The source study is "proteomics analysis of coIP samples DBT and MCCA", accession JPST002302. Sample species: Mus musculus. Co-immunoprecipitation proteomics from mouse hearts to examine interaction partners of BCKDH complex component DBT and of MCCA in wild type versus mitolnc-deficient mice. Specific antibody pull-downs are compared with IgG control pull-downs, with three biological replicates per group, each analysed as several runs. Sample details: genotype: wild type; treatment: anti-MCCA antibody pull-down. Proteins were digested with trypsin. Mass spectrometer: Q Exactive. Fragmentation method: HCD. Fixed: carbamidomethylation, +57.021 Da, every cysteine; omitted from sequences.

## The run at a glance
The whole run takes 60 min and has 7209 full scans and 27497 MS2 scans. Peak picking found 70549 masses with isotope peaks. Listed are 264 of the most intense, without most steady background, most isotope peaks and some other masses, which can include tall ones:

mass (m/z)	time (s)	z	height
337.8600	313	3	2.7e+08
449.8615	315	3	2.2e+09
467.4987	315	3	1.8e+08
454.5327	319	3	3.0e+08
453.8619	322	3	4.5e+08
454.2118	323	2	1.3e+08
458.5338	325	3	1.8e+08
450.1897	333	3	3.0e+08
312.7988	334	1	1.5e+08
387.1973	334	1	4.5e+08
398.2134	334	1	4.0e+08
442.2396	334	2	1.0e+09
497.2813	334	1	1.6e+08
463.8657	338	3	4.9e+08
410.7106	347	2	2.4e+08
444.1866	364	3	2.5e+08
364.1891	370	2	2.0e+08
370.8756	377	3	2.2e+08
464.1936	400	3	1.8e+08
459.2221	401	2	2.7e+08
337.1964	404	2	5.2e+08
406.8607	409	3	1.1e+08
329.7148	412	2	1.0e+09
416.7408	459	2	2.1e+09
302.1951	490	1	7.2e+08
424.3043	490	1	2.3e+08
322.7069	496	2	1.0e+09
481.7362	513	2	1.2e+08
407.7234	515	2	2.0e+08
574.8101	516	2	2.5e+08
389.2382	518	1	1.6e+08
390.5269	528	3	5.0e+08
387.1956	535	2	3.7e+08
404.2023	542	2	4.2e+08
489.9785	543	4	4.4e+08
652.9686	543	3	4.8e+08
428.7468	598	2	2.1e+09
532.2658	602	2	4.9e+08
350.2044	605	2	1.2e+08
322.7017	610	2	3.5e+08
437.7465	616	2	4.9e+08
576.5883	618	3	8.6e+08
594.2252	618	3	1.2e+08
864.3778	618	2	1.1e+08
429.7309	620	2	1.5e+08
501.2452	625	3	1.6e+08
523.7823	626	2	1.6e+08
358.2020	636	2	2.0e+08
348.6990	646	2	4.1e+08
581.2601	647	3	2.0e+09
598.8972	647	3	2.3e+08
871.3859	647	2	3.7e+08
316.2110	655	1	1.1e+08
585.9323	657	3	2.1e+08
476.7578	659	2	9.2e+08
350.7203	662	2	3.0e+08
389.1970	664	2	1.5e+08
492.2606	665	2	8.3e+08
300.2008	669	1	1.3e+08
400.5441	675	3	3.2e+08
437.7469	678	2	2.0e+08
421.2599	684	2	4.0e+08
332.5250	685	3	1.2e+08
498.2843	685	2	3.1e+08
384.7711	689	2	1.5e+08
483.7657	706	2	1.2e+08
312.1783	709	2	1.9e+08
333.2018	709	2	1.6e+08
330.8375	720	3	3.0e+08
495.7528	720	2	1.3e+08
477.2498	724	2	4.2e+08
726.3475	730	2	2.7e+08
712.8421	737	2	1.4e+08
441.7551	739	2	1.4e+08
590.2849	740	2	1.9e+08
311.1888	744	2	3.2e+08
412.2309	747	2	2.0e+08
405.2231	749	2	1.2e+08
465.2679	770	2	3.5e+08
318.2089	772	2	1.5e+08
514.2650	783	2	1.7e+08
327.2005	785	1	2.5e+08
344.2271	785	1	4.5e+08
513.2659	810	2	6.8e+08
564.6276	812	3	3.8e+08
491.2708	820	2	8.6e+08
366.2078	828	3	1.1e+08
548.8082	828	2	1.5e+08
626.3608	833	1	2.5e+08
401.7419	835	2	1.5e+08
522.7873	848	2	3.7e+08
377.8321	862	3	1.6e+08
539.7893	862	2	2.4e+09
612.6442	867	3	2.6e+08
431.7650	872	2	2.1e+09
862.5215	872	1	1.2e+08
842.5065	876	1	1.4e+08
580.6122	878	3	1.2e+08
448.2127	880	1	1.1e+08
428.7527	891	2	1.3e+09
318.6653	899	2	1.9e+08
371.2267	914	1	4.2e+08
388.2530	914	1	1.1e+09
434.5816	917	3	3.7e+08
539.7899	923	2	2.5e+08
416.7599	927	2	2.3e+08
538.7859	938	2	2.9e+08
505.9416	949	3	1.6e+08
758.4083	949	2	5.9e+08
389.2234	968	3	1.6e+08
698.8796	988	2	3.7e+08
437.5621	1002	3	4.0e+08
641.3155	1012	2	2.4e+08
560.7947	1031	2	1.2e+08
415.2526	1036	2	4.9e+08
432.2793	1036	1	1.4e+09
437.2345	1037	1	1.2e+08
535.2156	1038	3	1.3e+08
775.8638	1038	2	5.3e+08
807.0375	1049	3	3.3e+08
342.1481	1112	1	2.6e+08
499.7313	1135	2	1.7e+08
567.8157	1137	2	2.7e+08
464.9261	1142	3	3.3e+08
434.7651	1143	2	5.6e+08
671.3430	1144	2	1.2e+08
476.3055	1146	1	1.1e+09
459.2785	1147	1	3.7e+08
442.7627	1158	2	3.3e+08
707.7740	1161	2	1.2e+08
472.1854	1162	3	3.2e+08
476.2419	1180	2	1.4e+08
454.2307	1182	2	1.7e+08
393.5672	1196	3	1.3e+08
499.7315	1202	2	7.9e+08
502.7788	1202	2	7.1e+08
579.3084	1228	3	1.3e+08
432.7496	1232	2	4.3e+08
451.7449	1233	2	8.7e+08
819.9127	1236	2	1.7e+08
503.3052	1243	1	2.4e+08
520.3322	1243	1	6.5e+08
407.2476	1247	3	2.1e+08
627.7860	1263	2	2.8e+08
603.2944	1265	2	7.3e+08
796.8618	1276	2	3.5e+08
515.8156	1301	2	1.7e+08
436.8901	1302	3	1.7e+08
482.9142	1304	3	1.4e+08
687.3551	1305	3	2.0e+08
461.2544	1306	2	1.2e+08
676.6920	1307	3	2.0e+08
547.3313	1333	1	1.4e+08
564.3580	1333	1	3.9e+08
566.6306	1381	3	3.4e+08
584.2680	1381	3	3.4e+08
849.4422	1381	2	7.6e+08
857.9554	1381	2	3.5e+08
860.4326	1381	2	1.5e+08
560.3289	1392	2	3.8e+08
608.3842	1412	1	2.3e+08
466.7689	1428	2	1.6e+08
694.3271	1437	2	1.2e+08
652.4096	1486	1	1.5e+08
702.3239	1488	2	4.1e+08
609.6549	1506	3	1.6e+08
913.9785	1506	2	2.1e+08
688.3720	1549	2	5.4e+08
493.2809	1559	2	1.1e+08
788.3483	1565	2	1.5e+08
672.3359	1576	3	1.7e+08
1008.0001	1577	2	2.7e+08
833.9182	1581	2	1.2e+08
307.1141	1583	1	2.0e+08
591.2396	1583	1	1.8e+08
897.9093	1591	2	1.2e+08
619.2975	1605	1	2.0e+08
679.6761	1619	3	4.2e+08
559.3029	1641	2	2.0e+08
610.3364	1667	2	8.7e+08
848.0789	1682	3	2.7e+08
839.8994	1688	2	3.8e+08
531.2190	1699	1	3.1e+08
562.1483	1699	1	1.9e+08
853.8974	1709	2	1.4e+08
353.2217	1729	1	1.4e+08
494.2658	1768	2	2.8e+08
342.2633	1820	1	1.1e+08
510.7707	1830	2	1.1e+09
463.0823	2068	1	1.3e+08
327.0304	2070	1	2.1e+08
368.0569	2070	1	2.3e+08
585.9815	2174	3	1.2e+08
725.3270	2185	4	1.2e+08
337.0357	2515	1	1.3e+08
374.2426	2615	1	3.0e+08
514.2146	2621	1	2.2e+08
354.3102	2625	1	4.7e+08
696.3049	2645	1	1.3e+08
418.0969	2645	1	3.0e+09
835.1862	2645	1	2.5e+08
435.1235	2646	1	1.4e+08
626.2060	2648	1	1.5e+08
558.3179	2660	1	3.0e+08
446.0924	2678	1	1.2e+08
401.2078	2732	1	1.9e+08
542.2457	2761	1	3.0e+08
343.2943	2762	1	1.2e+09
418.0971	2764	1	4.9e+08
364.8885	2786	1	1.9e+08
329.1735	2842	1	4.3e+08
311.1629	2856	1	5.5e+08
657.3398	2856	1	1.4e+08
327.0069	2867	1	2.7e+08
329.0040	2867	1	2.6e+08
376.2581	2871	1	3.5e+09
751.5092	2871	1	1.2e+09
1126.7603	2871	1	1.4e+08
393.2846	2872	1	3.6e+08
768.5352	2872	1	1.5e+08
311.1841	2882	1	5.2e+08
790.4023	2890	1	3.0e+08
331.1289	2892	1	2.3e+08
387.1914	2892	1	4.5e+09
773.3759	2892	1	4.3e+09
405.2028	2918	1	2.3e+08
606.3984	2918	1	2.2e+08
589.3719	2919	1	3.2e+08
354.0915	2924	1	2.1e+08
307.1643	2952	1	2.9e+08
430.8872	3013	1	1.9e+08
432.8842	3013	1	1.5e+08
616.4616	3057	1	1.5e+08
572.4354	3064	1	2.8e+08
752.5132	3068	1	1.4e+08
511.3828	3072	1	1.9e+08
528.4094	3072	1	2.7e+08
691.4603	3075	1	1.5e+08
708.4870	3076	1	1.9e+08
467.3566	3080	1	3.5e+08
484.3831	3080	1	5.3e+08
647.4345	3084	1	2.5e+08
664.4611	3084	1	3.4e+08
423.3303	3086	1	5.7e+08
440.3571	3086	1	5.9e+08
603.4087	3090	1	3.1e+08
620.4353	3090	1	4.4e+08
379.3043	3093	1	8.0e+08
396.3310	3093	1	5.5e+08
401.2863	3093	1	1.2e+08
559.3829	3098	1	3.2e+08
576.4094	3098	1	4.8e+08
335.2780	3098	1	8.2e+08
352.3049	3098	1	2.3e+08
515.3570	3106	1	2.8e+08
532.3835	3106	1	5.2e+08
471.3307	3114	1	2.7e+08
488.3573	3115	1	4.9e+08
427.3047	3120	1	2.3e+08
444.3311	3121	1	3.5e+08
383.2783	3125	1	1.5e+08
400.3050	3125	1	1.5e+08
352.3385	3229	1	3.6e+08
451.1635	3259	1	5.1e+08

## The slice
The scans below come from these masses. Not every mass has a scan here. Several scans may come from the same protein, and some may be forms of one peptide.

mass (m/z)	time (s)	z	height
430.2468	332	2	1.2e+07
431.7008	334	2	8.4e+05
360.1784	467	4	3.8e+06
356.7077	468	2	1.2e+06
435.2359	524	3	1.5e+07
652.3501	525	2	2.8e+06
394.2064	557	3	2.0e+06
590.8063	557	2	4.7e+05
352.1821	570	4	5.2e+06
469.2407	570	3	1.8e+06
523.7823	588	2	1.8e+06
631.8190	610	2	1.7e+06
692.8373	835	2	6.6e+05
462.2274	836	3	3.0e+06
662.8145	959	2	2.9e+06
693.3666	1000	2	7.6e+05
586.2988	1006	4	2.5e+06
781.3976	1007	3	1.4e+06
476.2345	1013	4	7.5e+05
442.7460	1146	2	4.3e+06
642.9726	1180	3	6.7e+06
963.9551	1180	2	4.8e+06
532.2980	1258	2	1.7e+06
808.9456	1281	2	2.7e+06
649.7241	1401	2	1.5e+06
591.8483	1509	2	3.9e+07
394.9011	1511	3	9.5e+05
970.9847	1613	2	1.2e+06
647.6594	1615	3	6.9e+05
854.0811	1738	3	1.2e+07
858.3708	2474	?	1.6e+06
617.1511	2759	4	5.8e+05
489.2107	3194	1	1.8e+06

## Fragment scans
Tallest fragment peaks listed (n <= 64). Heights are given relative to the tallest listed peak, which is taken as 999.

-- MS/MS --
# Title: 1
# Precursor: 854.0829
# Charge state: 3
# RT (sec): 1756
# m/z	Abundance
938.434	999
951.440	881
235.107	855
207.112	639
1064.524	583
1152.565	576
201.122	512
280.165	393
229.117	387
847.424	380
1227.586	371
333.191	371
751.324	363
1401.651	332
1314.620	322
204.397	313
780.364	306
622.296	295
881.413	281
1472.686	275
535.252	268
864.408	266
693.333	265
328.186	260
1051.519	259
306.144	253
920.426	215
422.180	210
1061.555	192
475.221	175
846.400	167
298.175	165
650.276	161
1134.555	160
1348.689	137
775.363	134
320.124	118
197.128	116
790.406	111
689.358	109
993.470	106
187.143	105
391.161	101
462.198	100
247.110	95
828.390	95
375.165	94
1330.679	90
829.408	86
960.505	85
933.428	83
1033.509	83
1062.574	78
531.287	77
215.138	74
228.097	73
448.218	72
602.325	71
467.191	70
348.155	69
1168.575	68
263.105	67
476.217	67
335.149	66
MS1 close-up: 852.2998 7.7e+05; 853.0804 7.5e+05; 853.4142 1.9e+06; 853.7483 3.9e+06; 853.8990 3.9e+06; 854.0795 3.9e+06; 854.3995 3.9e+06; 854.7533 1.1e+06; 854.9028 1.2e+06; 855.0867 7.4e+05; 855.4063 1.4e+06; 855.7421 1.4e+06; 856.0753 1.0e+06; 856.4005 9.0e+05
ID: unidentified

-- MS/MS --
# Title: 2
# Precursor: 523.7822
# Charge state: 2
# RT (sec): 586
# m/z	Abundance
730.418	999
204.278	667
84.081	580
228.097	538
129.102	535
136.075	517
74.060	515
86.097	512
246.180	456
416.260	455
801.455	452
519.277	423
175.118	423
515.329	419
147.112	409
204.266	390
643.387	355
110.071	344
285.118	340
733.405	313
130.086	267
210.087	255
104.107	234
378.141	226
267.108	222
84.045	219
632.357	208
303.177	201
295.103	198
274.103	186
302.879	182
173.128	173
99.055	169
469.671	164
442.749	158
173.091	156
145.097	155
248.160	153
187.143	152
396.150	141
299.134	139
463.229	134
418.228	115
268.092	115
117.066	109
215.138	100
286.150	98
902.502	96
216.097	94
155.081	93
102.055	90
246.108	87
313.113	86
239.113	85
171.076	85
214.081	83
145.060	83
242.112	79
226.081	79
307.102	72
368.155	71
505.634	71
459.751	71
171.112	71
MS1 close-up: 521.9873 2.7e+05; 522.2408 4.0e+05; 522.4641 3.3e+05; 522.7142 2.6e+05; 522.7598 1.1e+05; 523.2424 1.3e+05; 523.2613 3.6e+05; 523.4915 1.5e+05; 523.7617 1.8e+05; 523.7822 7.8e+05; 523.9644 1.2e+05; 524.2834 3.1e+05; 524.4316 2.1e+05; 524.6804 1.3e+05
ID: GSTASQVLQR [firm, 99%]
Protein: Solute carrier family 25 member 3 (Slc25a3, Q8VEM8)
Fragment ions: 175.118 is y1 +R; 303.177 is y2 +Q; 416.260 is y3 +L; 515.329 is y4 +V; 643.387 is y5 +Q; 730.418 is y6 +S; 801.455 is y7 +A; 902.502 is y8 +T; 145.060 is b2 +GS; 246.108 is b3 +T; 286.150 is y2-NH3; 442.749 is y8-H2O(2+); 228.097 is b3-H2O; 299.134 is b4-H2O; 117.066 is a2; 74.060 is immonium T; 84.045 is immonium Q-NH3; 86.097 is immonium L/I

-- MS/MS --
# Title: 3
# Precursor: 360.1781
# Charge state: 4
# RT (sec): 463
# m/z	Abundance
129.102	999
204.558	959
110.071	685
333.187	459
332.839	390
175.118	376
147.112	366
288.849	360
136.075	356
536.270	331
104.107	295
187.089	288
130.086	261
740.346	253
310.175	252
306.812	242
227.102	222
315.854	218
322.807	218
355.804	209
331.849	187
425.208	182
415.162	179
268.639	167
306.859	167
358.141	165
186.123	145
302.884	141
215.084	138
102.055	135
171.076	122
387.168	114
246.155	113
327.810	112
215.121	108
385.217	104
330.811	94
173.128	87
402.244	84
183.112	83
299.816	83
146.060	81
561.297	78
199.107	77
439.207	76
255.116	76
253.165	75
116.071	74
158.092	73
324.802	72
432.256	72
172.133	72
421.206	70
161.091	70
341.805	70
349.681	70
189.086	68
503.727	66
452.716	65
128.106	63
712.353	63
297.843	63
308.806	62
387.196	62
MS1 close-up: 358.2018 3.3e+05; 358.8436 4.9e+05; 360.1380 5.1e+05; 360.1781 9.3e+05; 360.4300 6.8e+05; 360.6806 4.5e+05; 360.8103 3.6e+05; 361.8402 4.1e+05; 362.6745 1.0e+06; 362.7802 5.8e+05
ID: LRDW[+31.9898]HHEVSAR [good, 85%]
Protein: Isoform 3 of PDZ and LIM domain protein 5 (Pdlim5, Q8CI51-3) (or a close relative)
Fragment ions: 175.118 is y1 +R; 246.155 is y2 +A; 333.187 is y3 +S; 432.256 is y4 +V; 561.297 is y5 +E; 349.681 is y6(2+) +H; 385.217 is b3 +LRD; 740.346 is b5 +W[+31.9898]H; 439.207 is b6(2+) +H; 503.727 is b7(2+) +E; 158.092 is y1-NH3; 253.165 is b2-NH3; 712.353 is a5; 102.055 is immonium E; 110.071 is immonium H

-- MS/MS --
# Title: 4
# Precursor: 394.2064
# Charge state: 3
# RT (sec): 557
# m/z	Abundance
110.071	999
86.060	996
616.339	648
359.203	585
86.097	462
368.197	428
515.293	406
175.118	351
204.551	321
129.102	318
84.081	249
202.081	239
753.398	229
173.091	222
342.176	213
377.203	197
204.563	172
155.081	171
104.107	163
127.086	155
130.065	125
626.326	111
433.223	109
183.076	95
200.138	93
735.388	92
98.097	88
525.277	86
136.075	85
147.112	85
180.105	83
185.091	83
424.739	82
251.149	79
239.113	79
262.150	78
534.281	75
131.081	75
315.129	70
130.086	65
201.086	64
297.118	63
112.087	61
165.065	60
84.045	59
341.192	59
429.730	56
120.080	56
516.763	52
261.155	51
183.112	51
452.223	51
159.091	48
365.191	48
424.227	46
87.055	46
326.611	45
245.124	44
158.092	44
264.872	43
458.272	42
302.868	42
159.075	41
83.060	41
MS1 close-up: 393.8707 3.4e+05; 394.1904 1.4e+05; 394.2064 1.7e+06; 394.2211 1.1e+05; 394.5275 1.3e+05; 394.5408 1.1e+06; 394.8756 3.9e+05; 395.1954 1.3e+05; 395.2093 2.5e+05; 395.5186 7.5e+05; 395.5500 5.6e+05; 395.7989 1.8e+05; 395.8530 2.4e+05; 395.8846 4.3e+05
ID: [+42.0106]-ASNLHTGVPSR [good, 90%]
Protein: Immunoglobulin kappa chain variable 15-103 (Igkv15-103, A0A140T8P3)
Fragment ions: 175.118 is y1 +R; 262.150 is y2 +S; 359.203 is y3 +P; 180.105 is y3(2+); 458.272 is y4 +V; 515.293 is y5 +G; 616.339 is y6 +T; 753.398 is y7 +H; 377.203 is y7(2+); 534.281 is y10(2+) +SNL; 201.086 is b2 +[+42.0106]-AS; 315.129 is b3 +N; 158.092 is y1-NH3; 245.124 is y2-NH3; 341.192 is y3-H2O; 342.176 is y3-NH3; 735.388 is y7-H2O; 368.197 is y7-H2O(2+); 424.739 is y8-H2O(2+); 525.277 is y10-H2O(2+); 183.076 is b2-H2O; 297.118 is b3-H2O; 86.060 is a1; 173.091 is a2; 131.081 is int(TG-CO); 159.075 is int(TG); 185.091 is int(PS); 202.081 is int(SN); 239.113 is int(HT); 251.149 is int(LH); 365.191 is int(NLH); 452.223 is int(SNLH); 86.097 is immonium L/I; 87.055 is immonium N; 110.071 is immonium H; 112.087 is immonium R-NH3

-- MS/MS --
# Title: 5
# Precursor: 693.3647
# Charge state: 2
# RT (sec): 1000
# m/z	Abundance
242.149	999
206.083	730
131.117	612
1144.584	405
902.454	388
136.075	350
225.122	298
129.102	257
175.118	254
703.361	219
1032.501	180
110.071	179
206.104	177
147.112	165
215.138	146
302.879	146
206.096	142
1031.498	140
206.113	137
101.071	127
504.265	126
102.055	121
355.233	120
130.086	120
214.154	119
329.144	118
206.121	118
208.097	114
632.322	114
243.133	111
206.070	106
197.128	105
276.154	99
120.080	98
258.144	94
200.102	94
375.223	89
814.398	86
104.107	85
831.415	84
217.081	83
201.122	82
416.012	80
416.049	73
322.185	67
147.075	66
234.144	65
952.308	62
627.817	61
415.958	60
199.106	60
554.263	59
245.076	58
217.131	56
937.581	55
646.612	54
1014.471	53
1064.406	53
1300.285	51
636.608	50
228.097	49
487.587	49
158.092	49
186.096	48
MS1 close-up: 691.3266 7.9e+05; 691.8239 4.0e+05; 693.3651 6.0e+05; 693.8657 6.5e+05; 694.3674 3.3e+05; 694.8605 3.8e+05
ID: LQLEAQAQEVQ[+0.9840]K [firm, 99%]
Protein: Small ribosomal subunit protein mS26 (Mrps26, Q80ZS3)
Fragment ions: 147.112 is y1 +K; 276.154 is y2 +Q[+0.9840]; 375.223 is y3 +V; 504.265 is y4 +E; 632.322 is y5 +Q; 703.361 is y6 +A; 831.415 is y7 +Q; 902.454 is y8 +A; 1031.498 is y9 +E; 1144.584 is y10 +L; 242.149 is b2 +LQ; 355.233 is b3 +L; 129.102 is y1-H2O; 130.086 is y1-NH3; 258.144 is y2-H2O; 814.398 is y7-NH3; 1014.471 is y9-NH3; 627.817 is y11-H2O(2+); 225.122 is b2-NH3; 214.154 is a2; 329.144 is int(EAQ); 101.071 is immonium Q; 102.055 is immonium E; 1032.501 is y9+i

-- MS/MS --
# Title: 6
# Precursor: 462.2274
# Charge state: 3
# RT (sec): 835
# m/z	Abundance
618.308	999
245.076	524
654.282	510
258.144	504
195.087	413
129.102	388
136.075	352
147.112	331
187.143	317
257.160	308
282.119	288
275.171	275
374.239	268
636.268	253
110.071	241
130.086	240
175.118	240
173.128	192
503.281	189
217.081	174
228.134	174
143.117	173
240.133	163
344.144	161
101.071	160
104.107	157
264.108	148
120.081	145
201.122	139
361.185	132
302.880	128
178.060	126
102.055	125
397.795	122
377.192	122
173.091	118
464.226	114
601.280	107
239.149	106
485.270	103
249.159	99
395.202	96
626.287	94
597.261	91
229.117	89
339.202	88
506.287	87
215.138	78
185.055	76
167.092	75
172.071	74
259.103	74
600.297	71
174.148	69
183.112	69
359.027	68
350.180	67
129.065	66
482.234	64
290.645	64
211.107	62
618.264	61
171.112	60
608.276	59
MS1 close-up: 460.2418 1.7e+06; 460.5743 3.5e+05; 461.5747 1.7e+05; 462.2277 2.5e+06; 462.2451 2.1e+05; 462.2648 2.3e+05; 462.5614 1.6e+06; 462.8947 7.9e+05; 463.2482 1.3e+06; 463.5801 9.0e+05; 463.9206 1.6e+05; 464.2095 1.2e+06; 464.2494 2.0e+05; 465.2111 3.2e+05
ID: GHSLSDGLDEVQK [firm, 99%]
Protein: Metaxin-2 (Mtx2, O88441)
Fragment ions: 147.112 is y1 +K; 275.171 is y2 +Q; 374.239 is y3 +V; 503.281 is y4 +E; 618.308 is y5 +D; 195.087 is b2 +GH; 282.119 is b3 +S; 395.202 is b4 +L; 482.234 is b5 +S; 597.261 is b6 +D; 654.282 is b7 +G; 129.102 is y1-H2O; 130.086 is y1-NH3; 257.160 is y2-H2O; 258.144 is y2-NH3; 485.270 is y4-H2O; 600.297 is y5-H2O; 601.280 is y5-NH3; 264.108 is b3-H2O; 377.192 is b4-H2O; 464.226 is b5-H2O; 636.268 is b7-H2O; 167.092 is a2; 626.287 is a7; 143.117 is int(GL-CO); 171.112 is int(GL); 173.128 is int(SL-CO); 183.112 is int(SL-H2O); 201.122 is int(SL); 217.081 is int(DE-CO); 228.134 is int(VQ); 229.117 is int(LD); 245.076 is int(DE); 344.144 is int(DEV); 101.071 is immonium Q; 102.055 is immonium E; 110.071 is immonium H

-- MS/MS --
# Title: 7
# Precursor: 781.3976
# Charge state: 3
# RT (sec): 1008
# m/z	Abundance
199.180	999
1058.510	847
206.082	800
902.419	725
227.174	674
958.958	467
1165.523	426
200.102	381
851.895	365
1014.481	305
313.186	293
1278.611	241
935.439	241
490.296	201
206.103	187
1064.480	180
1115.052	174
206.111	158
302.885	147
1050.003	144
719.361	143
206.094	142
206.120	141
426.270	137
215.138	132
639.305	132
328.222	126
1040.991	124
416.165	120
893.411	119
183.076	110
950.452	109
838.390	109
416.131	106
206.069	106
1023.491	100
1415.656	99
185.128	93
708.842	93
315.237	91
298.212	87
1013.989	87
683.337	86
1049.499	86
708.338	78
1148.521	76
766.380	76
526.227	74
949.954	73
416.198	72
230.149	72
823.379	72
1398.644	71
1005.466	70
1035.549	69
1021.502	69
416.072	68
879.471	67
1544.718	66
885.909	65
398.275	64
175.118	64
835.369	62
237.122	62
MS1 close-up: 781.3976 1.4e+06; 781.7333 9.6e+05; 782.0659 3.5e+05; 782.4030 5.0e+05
ID: ILAQITGTEHLTESENDNTKK [firm, 99%]
Protein: Isoform 3 of PDZ and LIM domain protein 5 (Pdlim5, Q8CI51-3) (or a close relative)
Fragment ions: 490.296 is y4; 719.361 is y6 +ND; 935.439 is y8 +SE; 1064.480 is y9 +E; 1165.523 is y10 +T; 1278.611 is y11 +L; 1415.656 is y12 +H; 708.338 is y12(2+); 1544.718 is y13 +E; 823.379 is y14(2+) +T; 851.895 is y15(2+) +G; 902.419 is y16(2+) +T; 958.958 is y17(2+) +I; 1058.510 is y19(2+) +AQ; 1115.052 is y20(2+) +L; 227.174 is b2 +IL; 298.212 is b3 +A; 426.270 is b4 +Q; 416.198 is y7-NH3(2+); 1398.644 is y12-NH3; 893.411 is y16-H2O(2+); 949.954 is y17-H2O(2+); 950.452 is y17-NH3(2+); 1013.989 is y18-H2O(2+); 1014.481 is y18-NH3(2+); 1049.499 is y19-H2O(2+); 1050.003 is y19-NH3(2+); 199.180 is a2; 398.275 is a4; 185.128 is int(LA); 200.102 is int(AQ); 215.138 is int(IT); 230.149 is int(TK); 313.186 is int(LAQ); 708.842 is y12(2+)+i

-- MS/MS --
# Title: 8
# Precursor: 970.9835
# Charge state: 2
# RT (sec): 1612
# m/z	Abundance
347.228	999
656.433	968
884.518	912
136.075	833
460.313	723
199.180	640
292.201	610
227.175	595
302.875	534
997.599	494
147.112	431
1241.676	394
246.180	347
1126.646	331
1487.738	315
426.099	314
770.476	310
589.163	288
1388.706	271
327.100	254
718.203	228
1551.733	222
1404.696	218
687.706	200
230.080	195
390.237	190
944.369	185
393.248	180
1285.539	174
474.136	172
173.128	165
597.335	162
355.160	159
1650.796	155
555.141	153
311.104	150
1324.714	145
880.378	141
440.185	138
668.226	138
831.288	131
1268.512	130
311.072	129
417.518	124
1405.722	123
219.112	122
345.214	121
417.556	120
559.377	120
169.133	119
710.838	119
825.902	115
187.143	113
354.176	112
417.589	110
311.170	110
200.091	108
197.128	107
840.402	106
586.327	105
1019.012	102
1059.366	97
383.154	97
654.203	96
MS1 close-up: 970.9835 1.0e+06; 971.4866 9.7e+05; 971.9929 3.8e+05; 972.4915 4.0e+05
ID: ILYM[+31.9898]M[+15.9949]DEINNPVLTVK [good, 90%]
Protein: Cytochrome c oxidase subunit 2 (Mtco2, P00405)
Fragment ions: 147.112 is y1 +K; 246.180 is y2 +V; 347.228 is y3 +T; 460.313 is y4 +L; 559.377 is y5 +V; 656.433 is y6 +P; 770.476 is y7 +N; 884.518 is y8 +N; 997.599 is y9 +I; 1126.646 is y10 +E; 1241.676 is y11 +D; 1388.706 is y12 +M[+15.9949]; 1551.733 is y13 +M[+31.9898]; 227.175 is b2 +IL; 390.237 is b3 +Y; 944.369 is b7; 1285.539 is b10 +INN; 1324.714 is y12-CH4SO; 1487.738 is y13-CH4SO; 1650.796 is y14-CH4SO; 880.378 is b7-CH4SO; 1268.512 is b10-NH3; 199.180 is a2; 169.133 is int(PV-CO); 197.128 is int(PV); 311.072 is int(M[+31.9898]M[+15.9949]); 311.170 is int(NPV); 327.100 is int(YM[+31.9898]); 426.099 is int(M[+31.9898]M[+15.9949]D); 440.185 is int(LYM[+31.9898]); 474.136 is int(YM[+31.9898]M[+15.9949]); 555.141 is int(M[+31.9898]M[+15.9949]DE); 589.163 is int(YM[+31.9898]M[+15.9949]D); 136.075 is immonium Y

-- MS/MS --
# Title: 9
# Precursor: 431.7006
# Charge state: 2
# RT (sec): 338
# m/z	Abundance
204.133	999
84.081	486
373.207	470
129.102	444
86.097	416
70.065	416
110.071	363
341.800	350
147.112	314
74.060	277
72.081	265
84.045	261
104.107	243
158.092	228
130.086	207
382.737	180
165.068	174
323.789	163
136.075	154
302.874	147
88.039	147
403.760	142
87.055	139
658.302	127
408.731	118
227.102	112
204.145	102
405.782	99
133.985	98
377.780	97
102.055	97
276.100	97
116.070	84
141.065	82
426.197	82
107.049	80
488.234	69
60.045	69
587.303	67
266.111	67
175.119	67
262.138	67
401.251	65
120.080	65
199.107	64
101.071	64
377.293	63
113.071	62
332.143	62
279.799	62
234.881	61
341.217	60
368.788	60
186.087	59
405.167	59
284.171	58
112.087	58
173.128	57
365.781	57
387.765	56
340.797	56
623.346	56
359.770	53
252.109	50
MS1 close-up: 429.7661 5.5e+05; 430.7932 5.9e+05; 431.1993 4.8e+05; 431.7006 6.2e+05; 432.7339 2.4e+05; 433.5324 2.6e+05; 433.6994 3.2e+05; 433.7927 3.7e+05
ID: M[+15.9949]QVDPQ[+0.9840]K [firm, 98%]
Protein: Solute carrier family 25 member 3 (Slc25a3, Q8VEM8)
Fragment ions: 147.112 is y1 +K; 373.207 is y3 +PQ[+0.9840]; 488.234 is y4 +D; 587.303 is y5 +V; 276.100 is b2 +M[+15.9949]Q; 129.102 is y1-H2O; 130.086 is y1-NH3; 426.197 is b4-CH4SO; 70.065 is immonium P; 72.081 is immonium V; 84.045 is immonium Q-NH3; 84.081 is immonium K-NH3; 88.039 is immonium D; 101.071 is immonium Q

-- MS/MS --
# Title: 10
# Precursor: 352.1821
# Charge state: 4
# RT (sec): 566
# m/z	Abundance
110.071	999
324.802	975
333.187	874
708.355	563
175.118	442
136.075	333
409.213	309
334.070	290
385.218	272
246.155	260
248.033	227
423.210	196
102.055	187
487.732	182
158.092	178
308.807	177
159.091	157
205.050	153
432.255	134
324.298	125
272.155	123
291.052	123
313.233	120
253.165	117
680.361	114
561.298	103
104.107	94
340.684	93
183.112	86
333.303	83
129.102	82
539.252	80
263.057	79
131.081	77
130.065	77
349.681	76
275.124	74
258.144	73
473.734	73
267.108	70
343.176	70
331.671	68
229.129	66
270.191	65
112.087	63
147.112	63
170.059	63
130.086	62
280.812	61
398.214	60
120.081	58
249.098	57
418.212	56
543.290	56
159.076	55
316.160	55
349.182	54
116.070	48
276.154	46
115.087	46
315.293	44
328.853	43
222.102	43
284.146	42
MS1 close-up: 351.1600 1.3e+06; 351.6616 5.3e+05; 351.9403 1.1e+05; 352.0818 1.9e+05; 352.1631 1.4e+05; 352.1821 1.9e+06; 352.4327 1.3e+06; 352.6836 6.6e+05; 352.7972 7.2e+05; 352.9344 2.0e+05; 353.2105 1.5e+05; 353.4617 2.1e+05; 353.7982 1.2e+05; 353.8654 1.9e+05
Relative to scan 3, the neutral mass is about 31.98 Da lighter. Shared peaks include scan 3's b3, y1, y2, y3, y4, y5 and y6(2+). Shifted by that mass, divided by the ion's charge: scan 3's b5 to 708.355, b6(2+) to 423.210, b7(2+) to 487.732.
ID: LRDWHHEVSAR [firm, 99%]
Protein: Isoform 3 of PDZ and LIM domain protein 5 (Pdlim5, Q8CI51-3) (or a close relative)
Fragment ions: 175.118 is y1 +R; 246.155 is y2 +A; 333.187 is y3 +S; 432.255 is y4 +V; 561.298 is y5 +E; 349.681 is y6(2+) +H; 418.212 is y7(2+) +H; 270.191 is b2 +LR; 385.218 is b3 +D; 708.355 is b5 +WH; 423.210 is b6(2+) +H; 487.732 is b7(2+) +E; 158.092 is y1-NH3; 229.129 is y2-NH3; 316.160 is y3-NH3; 543.290 is y5-H2O; 253.165 is b2-NH3; 680.361 is a5; 131.081 is int(SA-CO); 159.076 is int(SA); 249.098 is int(HE-H2O); 258.144 is int(VSA); 267.108 is int(HE); 275.124 is int(HH); 102.055 is immonium E; 110.071 is immonium H; 112.087 is immonium R-NH3; 159.091 is immonium W

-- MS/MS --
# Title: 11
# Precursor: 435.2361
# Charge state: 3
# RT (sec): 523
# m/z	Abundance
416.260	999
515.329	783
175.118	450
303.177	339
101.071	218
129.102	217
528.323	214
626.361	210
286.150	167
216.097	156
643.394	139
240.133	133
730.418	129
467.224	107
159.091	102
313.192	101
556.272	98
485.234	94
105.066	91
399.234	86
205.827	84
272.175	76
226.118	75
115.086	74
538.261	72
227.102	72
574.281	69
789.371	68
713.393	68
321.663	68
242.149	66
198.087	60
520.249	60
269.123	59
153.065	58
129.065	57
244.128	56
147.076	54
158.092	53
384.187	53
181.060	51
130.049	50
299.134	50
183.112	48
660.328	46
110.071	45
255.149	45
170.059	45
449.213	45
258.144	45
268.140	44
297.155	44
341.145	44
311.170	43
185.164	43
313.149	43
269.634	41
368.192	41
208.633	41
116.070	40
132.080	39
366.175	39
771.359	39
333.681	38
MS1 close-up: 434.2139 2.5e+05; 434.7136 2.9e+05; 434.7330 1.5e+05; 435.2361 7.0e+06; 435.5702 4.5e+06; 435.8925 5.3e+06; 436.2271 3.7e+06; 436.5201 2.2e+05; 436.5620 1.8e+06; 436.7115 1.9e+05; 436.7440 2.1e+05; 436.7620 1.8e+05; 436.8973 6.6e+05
Compared with scan 2, the neutral mass is about 257.14 Da heavier. Shared peaks include scan 2's y1, y2, y3, y4 and y6.
ID: EKGSTASQVLQR [firm, 99%]
Protein: Solute carrier family 25 member 3 (Slc25a3, Q8VEM8)
Fragment ions: 175.118 is y1 +R; 303.177 is y2 +Q; 416.260 is y3 +L; 208.633 is y3(2+); 515.329 is y4 +V; 730.418 is y6 +SQ; 258.144 is b2 +EK; 574.281 is b6; 789.371 is b8 +SQ; 158.092 is y1-NH3; 286.150 is y2-NH3; 399.234 is y3-NH3; 626.361 is y5-NH3; 713.393 is y6-NH3; 240.133 is b2-H2O; 297.155 is b3-H2O; 384.187 is b4-H2O; 485.234 is b5-H2O; 556.272 is b6-H2O; 771.359 is b8-H2O; 198.087 is int(SQ-H2O); 216.097 is int(SQ); 242.149 is int(LQ); 101.071 is immonium Q

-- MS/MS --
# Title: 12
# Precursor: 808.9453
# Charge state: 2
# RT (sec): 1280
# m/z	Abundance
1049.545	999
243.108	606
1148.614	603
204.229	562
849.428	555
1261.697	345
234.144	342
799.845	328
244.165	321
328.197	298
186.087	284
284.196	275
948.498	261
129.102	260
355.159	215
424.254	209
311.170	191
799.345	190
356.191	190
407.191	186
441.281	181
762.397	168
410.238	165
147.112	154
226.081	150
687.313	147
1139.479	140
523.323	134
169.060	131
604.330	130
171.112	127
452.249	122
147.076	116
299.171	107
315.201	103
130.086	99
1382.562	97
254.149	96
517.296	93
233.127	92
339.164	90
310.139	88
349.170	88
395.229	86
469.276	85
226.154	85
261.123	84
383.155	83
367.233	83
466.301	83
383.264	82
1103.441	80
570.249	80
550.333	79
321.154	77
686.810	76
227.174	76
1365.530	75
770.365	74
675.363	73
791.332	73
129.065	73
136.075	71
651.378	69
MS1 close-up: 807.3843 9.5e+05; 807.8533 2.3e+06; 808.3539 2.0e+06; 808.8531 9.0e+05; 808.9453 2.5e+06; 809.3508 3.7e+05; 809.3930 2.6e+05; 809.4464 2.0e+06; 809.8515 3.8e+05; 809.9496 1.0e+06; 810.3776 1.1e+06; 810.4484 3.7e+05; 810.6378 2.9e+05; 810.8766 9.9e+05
ID: unknown

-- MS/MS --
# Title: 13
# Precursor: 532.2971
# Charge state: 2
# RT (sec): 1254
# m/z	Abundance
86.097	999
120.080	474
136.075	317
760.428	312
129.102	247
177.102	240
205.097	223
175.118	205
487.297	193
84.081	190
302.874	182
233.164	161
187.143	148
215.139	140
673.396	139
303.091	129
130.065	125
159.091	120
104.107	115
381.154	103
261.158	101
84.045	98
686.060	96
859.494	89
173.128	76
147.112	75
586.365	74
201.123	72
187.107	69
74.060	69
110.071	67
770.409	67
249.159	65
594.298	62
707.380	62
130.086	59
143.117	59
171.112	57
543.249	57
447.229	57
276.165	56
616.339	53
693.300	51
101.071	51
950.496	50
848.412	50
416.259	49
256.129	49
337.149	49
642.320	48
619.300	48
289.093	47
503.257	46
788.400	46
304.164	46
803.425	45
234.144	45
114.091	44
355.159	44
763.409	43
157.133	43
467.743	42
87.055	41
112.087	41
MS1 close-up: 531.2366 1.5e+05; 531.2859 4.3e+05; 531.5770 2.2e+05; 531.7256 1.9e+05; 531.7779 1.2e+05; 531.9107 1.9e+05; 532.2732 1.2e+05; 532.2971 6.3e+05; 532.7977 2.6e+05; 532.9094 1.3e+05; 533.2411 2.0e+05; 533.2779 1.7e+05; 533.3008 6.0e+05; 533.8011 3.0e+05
ID: GFVSSVAAVAR [firm, 99%]
Protein: Solute carrier family 25 member 34 (Slc25a34, A2ADF7)
Fragment ions: 175.118 is y1 +R; 416.259 is y4 +AVA; 487.297 is y5 +A; 586.365 is y6 +V; 673.396 is y7 +S; 760.428 is y8 +S; 859.494 is y9 +V; 205.097 is b2 +GF; 304.164 is b3 +V; 177.102 is a2; 112.087 is immonium R-NH3; 120.080 is immonium F

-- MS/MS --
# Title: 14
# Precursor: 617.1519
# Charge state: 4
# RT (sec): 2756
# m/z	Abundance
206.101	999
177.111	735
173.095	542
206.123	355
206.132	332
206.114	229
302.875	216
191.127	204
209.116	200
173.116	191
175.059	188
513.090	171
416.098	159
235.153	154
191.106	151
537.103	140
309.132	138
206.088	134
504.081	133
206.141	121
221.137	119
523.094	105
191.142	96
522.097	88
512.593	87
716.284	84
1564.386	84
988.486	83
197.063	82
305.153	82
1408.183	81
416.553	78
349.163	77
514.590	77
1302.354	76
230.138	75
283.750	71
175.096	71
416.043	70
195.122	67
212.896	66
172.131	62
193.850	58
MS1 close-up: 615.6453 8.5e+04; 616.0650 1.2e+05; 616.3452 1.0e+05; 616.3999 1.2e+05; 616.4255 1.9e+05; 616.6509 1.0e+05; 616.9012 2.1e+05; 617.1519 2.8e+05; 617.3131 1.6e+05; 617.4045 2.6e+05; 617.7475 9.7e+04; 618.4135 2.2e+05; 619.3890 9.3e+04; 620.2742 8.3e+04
ID: unknown

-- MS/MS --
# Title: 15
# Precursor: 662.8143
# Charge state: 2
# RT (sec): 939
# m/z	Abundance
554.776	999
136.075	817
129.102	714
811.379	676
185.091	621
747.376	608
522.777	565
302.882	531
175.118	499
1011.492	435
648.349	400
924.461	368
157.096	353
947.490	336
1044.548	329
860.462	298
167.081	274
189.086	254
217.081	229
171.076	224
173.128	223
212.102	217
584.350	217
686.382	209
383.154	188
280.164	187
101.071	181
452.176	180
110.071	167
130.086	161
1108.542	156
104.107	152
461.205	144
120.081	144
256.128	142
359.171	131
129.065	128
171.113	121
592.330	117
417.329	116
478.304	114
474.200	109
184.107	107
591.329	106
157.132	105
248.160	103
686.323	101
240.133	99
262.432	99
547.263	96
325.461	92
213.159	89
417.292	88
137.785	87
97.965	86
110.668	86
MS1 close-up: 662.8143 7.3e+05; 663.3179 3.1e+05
ID: TDPSIM[+31.9898]GGM[+15.9949]IVR [good, 90%]
Protein: ATP synthase peripheral stalk subunit OSCP, mitochondrial (Atp5po, Q9DB20)
Fragment ions: 175.118 is y1 +R; 591.329 is y5; 648.349 is y6 +G; 811.379 is y7 +M[+31.9898]; 924.461 is y8 +I; 1011.492 is y9 +S; 1108.542 is y10 +P; 554.776 is y10(2+); 217.081 is b2 +TD; 584.350 is y6-CH4SO; 747.376 is y7-CH4SO; 860.462 is y8-CH4SO; 947.490 is y9-CH4SO; 1044.548 is y10-CH4SO; 522.777 is y10-CH4SO(2+); 383.154 is b4-H2O; 189.086 is a2; 461.205 is int(PSIM[+31.9898])

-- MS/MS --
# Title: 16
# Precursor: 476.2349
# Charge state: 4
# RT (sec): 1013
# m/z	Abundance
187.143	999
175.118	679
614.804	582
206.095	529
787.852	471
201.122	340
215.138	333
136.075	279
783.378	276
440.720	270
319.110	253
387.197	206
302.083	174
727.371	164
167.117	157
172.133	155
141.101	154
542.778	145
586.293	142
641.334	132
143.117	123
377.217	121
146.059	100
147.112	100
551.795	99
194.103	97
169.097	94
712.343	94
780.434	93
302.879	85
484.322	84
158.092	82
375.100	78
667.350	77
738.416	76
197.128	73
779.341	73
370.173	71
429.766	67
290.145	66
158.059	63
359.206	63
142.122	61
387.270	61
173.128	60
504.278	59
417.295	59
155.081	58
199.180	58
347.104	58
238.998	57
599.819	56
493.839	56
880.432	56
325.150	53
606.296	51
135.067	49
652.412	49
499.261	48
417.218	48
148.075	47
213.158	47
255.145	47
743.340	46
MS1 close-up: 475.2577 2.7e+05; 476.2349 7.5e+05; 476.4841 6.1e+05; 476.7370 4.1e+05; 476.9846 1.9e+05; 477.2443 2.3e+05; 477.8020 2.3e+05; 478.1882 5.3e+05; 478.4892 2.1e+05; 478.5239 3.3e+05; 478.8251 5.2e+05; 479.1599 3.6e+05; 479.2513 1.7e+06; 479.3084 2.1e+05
ID: no reliable match

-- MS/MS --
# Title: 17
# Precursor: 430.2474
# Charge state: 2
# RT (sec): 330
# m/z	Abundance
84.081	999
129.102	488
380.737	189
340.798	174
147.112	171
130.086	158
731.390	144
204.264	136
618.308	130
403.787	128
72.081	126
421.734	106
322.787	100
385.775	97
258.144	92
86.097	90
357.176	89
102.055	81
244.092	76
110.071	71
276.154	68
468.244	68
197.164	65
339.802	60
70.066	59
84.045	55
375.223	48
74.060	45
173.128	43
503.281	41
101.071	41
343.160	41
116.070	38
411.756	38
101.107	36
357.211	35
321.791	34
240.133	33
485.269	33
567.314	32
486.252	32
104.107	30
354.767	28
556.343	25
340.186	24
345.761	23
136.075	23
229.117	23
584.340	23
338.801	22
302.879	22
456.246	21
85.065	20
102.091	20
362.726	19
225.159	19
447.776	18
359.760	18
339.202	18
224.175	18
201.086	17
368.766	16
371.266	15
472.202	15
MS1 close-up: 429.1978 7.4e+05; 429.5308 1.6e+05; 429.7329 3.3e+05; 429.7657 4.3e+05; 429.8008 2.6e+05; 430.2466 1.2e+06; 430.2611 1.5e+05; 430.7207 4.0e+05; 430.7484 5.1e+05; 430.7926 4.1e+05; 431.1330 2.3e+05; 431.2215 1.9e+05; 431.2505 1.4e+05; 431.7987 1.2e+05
ID: KLDQVEK [firm, 99%]
Protein: ATP synthase peripheral stalk subunit OSCP, mitochondrial (Atp5po, Q9DB20)
Fragment ions: 147.112 is y1 +K; 276.154 is y2 +E; 375.223 is y3 +V; 503.281 is y4 +Q; 618.308 is y5 +D; 731.390 is y6 +L; 357.211 is b3 +KLD; 485.269 is b4 +Q; 584.340 is b5 +V; 129.102 is y1-H2O; 130.086 is y1-NH3; 258.144 is y2-H2O; 486.252 is y4-NH3; 224.175 is b2-H2O; 225.159 is b2-NH3; 339.202 is b3-H2O; 340.186 is b3-NH3; 468.244 is b4-NH3; 567.314 is b5-NH3; 101.107 is a1; 556.343 is a5; 421.734 is precursor-NH3(2+); 343.160 is int(DQV); 357.176 is int(LDQ); 456.246 is int(LDQV); 472.202 is int(DQVE); 72.081 is immonium V; 84.045 is immonium E-H2O; 84.081 is immonium K-NH3; 86.097 is immonium L/I; 101.071 is immonium Q; 102.055 is immonium E

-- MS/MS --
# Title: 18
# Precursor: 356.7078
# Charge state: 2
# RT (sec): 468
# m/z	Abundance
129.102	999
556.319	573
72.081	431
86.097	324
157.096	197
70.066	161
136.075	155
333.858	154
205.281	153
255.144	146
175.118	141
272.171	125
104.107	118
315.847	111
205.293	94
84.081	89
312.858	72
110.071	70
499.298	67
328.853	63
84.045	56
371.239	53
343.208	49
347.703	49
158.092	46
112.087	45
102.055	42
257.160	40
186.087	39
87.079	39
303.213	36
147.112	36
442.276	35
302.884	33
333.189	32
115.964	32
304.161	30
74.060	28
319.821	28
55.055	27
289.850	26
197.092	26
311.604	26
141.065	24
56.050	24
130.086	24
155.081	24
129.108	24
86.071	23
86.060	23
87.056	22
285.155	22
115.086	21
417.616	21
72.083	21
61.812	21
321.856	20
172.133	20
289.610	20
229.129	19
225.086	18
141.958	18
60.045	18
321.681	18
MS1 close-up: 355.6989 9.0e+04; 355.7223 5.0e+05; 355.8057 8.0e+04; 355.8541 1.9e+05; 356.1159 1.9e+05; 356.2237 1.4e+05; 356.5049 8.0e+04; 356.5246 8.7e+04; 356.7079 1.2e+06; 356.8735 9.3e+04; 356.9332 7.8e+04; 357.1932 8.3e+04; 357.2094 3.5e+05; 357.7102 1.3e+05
ID: GVGGAVPR [firm, 99%]
Protein: Solute carrier family 25 member 34 (Slc25a34, A2ADF7)
Fragment ions: 175.118 is y1 +R; 272.171 is y2 +P; 371.239 is y3 +V; 442.276 is y4 +A; 499.298 is y5 +G; 556.319 is y6 +G; 157.096 is b2 +GV; 158.092 is y1-NH3; 255.144 is y2-NH3; 129.102 is a2; 347.703 is precursor-H2O(2+); 186.087 is int(GGA); 285.155 is int(VGGA); 70.066 is immonium P; 72.081 is immonium V; 112.087 is immonium R-NH3

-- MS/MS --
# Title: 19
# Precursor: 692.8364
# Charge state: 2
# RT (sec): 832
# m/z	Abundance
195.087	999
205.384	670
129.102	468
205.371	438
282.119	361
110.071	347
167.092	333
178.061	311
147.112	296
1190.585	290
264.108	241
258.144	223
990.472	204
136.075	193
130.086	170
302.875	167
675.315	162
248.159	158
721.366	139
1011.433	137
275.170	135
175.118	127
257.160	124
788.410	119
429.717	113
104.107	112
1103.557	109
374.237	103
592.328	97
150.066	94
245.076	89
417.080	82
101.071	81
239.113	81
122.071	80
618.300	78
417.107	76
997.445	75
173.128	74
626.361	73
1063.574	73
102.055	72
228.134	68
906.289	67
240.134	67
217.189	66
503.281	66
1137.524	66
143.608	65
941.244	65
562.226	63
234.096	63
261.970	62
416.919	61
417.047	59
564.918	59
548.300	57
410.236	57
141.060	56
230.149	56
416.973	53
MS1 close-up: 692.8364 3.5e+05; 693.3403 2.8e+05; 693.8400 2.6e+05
The same neutral mass as scan 6, in a different charge state and at about the same time. Shared peaks include scan 6's b2, b3, y1, y2, y3, y4 and y5.
ID: GHSLSDGLDEVQK [firm, 99%]
Protein: Metaxin-2 (Mtx2, O88441)
Fragment ions: 147.112 is y1 +K; 275.170 is y2 +Q; 374.237 is y3 +V; 503.281 is y4 +E; 618.300 is y5 +D; 788.410 is y7 +GL; 990.472 is y9 +SD; 1103.557 is y10 +L; 1190.585 is y11 +S; 195.087 is b2 +GH; 282.119 is b3 +S; 1011.433 is b10; 129.102 is y1-H2O; 130.086 is y1-NH3; 257.160 is y2-H2O; 258.144 is y2-NH3; 264.108 is b3-H2O; 167.092 is a2; 228.134 is int(VQ); 245.076 is int(DE); 101.071 is immonium Q; 102.055 is immonium E; 110.071 is immonium H

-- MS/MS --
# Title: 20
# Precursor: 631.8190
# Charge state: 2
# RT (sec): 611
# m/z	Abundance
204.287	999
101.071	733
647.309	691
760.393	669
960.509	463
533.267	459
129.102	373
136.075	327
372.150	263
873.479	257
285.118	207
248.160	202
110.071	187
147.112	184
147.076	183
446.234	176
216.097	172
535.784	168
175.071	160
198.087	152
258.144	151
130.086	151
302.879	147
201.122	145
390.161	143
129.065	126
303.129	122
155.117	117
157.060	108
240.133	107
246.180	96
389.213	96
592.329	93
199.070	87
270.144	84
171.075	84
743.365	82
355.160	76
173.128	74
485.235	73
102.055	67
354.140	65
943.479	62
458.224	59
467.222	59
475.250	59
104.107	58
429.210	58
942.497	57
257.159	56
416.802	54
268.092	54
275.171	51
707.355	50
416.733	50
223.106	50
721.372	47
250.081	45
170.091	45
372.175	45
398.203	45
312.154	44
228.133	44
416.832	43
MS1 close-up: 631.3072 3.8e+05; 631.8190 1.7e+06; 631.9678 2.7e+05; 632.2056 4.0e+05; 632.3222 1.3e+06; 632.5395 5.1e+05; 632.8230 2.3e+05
ID: SSQSLLNSGNQK [firm, 99%]
Protein: Immunoglobulin kappa variable 8-28 (Igkv8-28, A0A0G2JE47)
Fragment ions: 147.112 is y1 +K; 275.171 is y2 +Q; 389.213 is y3 +N; 446.234 is y4 +G; 533.267 is y5 +S; 647.309 is y6 +N; 760.393 is y7 +L; 873.479 is y8 +L; 960.509 is y9 +S; 175.071 is b2 +SS; 303.129 is b3 +Q; 390.161 is b4 +S; 129.102 is y1-H2O; 130.086 is y1-NH3; 257.159 is y2-H2O; 258.144 is y2-NH3; 429.210 is y4-NH3; 743.365 is y7-NH3; 942.497 is y9-H2O; 943.479 is y9-NH3; 535.784 is y10-H2O(2+); 157.060 is b2-H2O; 285.118 is b3-H2O; 372.150 is b4-H2O; 485.235 is b5-H2O; 147.076 is a2; 173.128 is int(SL-CO); 198.087 is int(SQ-H2O); 201.122 is int(SL); 216.097 is int(SQ); 228.133 is int(LN); 101.071 is immonium Q

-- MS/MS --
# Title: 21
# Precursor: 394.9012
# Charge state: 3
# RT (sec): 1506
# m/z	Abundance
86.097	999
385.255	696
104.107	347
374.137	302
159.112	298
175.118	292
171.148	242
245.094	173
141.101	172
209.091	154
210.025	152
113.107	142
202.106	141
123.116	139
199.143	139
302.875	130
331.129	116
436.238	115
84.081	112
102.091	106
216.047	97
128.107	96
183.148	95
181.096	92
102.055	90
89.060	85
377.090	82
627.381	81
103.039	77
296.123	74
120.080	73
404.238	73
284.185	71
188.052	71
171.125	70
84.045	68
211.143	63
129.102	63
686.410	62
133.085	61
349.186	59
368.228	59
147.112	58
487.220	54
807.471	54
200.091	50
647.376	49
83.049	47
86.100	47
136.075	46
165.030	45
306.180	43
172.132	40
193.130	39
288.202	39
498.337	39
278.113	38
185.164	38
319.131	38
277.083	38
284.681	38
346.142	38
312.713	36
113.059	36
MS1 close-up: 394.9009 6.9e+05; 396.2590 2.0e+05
ID: VVLPM[+15.9949]ELPIR [firm, 99%]
Protein: Cytochrome c oxidase subunit 2 (Mtco2, P00405)
Fragment ions: 175.118 is y1 +R; 288.202 is y2 +I; 385.255 is y3 +P; 193.130 is y3(2+); 498.337 is y4 +L; 627.381 is y5 +E; 436.238 is y7(2+) +PM[+15.9949]; 199.143 is b2 +VV; 368.228 is y3-NH3; 807.471 is y7-CH4SO; 404.238 is y7-CH4SO(2+); 171.148 is a2; 374.137 is int(PM[+15.9949]E); 487.220 is int(LPM[+15.9949]E); 84.045 is immonium E-H2O; 86.097 is immonium L/I; 102.055 is immonium E

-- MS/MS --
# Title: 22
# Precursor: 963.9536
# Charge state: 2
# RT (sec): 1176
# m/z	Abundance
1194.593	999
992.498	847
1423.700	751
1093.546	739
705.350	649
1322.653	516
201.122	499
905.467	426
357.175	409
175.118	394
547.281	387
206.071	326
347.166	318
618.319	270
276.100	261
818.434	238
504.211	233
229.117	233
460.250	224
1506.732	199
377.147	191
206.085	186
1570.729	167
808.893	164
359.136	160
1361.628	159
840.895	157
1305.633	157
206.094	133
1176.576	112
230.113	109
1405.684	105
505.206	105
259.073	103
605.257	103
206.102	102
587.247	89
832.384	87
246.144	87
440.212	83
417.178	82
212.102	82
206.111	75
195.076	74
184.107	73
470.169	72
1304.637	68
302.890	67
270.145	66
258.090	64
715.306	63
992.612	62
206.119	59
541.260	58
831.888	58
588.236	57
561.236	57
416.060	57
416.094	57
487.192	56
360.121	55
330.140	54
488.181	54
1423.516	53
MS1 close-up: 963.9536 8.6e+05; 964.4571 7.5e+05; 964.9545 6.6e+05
ID: DIQM[+15.9949]TQTTSSLSASLGDR [firm, 99%]
Protein: MAb 31C6 light chain (LC, A0A0B6VQ20)
Fragment ions: 175.118 is y1 +R; 347.166 is y3 +GD; 460.250 is y4 +L; 547.281 is y5 +S; 618.319 is y6 +A; 705.350 is y7 +S; 818.434 is y8 +L; 905.467 is y9 +S; 992.498 is y10 +S; 1093.546 is y11 +T; 1194.593 is y12 +T; 1322.653 is y13 +Q; 1423.700 is y14 +T; 1570.729 is y15 +M[+15.9949]; 229.117 is b2 +DI; 357.175 is b3 +Q; 504.211 is b4 +M[+15.9949]; 605.257 is b5 +T; 330.140 is y3-NH3; 1176.576 is y12-H2O; 1304.637 is y13-H2O; 1305.633 is y13-NH3; 1405.684 is y14-H2O; 1506.732 is y15-CH4SO; 840.895 is y16-H2O(2+); 440.212 is b4-CH4SO; 541.260 is b5-CH4SO; 587.247 is b5-H2O; 588.236 is b5-NH3; 715.306 is b6-H2O; 201.122 is a2; 212.102 is int(TQ-H2O); 230.113 is int(TQ); 276.100 is int(QM[+15.9949]); 359.136 is int(QM[+15.9949]T-H2O); 377.147 is int(QM[+15.9949]T); 505.206 is int(QM[+15.9949]TQ)

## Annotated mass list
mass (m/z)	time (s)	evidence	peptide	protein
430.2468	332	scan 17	KLDQVEK	Atp5po
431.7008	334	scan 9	M[+15.9949]QVDPQ[+0.9840]K	Slc25a3
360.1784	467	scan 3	LRDW[+31.9898]HHEVSAR	Pdlim5 (or a close relative)
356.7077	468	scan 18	GVGGAVPR	Slc25a34
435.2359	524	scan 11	EKGSTASQVLQR	Slc25a3
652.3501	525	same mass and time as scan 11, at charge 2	EKGSTASQVLQR	Slc25a3
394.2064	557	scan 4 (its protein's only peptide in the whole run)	[+42.0106]-ASNLHTGVPSR	Igkv15-103 (rests on one peptide)
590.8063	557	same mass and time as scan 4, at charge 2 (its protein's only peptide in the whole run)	[+42.0106]-ASNLHTGVPSR	Igkv15-103 (rests on one peptide)
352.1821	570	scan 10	LRDWHHEVSAR	Pdlim5 (or a close relative)
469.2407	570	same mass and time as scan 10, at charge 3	LRDWHHEVSAR	Pdlim5 (or a close relative)
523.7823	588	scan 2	GSTASQVLQR	Slc25a3
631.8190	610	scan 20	SSQSLLNSGNQK	Igkv8-28
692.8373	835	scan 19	GHSLSDGLDEVQK	Mtx2
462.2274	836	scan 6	GHSLSDGLDEVQK	Mtx2
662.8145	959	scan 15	TDPSIM[+31.9898]GGM[+15.9949]IVR	Atp5po
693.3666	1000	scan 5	LQLEAQAQEVQ[+0.9840]K	Mrps26
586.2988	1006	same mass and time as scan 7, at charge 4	ILAQITGTEHLTESENDNTKK	Pdlim5 (or a close relative)
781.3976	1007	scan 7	ILAQITGTEHLTESENDNTKK	Pdlim5 (or a close relative)
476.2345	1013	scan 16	unassigned	-
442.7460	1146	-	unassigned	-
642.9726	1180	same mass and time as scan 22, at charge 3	DIQM[+15.9949]TQTTSSLSASLGDR	MAb 31C6 light chain (A0A0B6VQ20)
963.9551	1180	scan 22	DIQM[+15.9949]TQTTSSLSASLGDR	MAb 31C6 light chain (A0A0B6VQ20)
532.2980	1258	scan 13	GFVSSVAAVAR	Slc25a34
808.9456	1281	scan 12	unassigned	-
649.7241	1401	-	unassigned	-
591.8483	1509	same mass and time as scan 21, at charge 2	VVLPM[+15.9949]ELPIR	Mtco2
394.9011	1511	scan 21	VVLPM[+15.9949]ELPIR	Mtco2
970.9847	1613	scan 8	ILYM[+31.9898]M[+15.9949]DEINNPVLTVK	Mtco2
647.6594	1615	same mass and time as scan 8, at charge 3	ILYM[+31.9898]M[+15.9949]DEINNPVLTVK	Mtco2
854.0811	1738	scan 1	unassigned	-
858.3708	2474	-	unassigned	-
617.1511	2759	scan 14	unassigned	-
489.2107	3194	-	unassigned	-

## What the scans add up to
- Scans 2, 9 and 11: 3 peptides of Solute carrier family 25 member 3 (Slc25a3, Q8VEM8). These scans cover residues 88-94 and 289-300 of its 357 residues.
- Scans 3, 7 and 10: 2 peptides of Isoform 3 of PDZ and LIM domain protein 5 (Pdlim5, Q8CI51-3). These scans cover residues 187-207 and 224-234 of its 239 residues. Each could also come from a close relative.
- Scans 8 and 21: 2 peptides of Cytochrome c oxidase subunit 2 (Mtco2, P00405). These scans cover residues 83-98 and 142-151 of its 227 residues.
- Scans 13 and 18: 2 peptides of Solute carrier family 25 member 34 (Slc25a34, A2ADF7). These scans cover residues 66-76 and 183-190 of its 318 residues.
- Scans 15 and 17: 2 peptides of ATP synthase peripheral stalk subunit OSCP, mitochondrial (Atp5po, Q9DB20). These scans cover residues 54-60 and 177-188 of its 213 residues.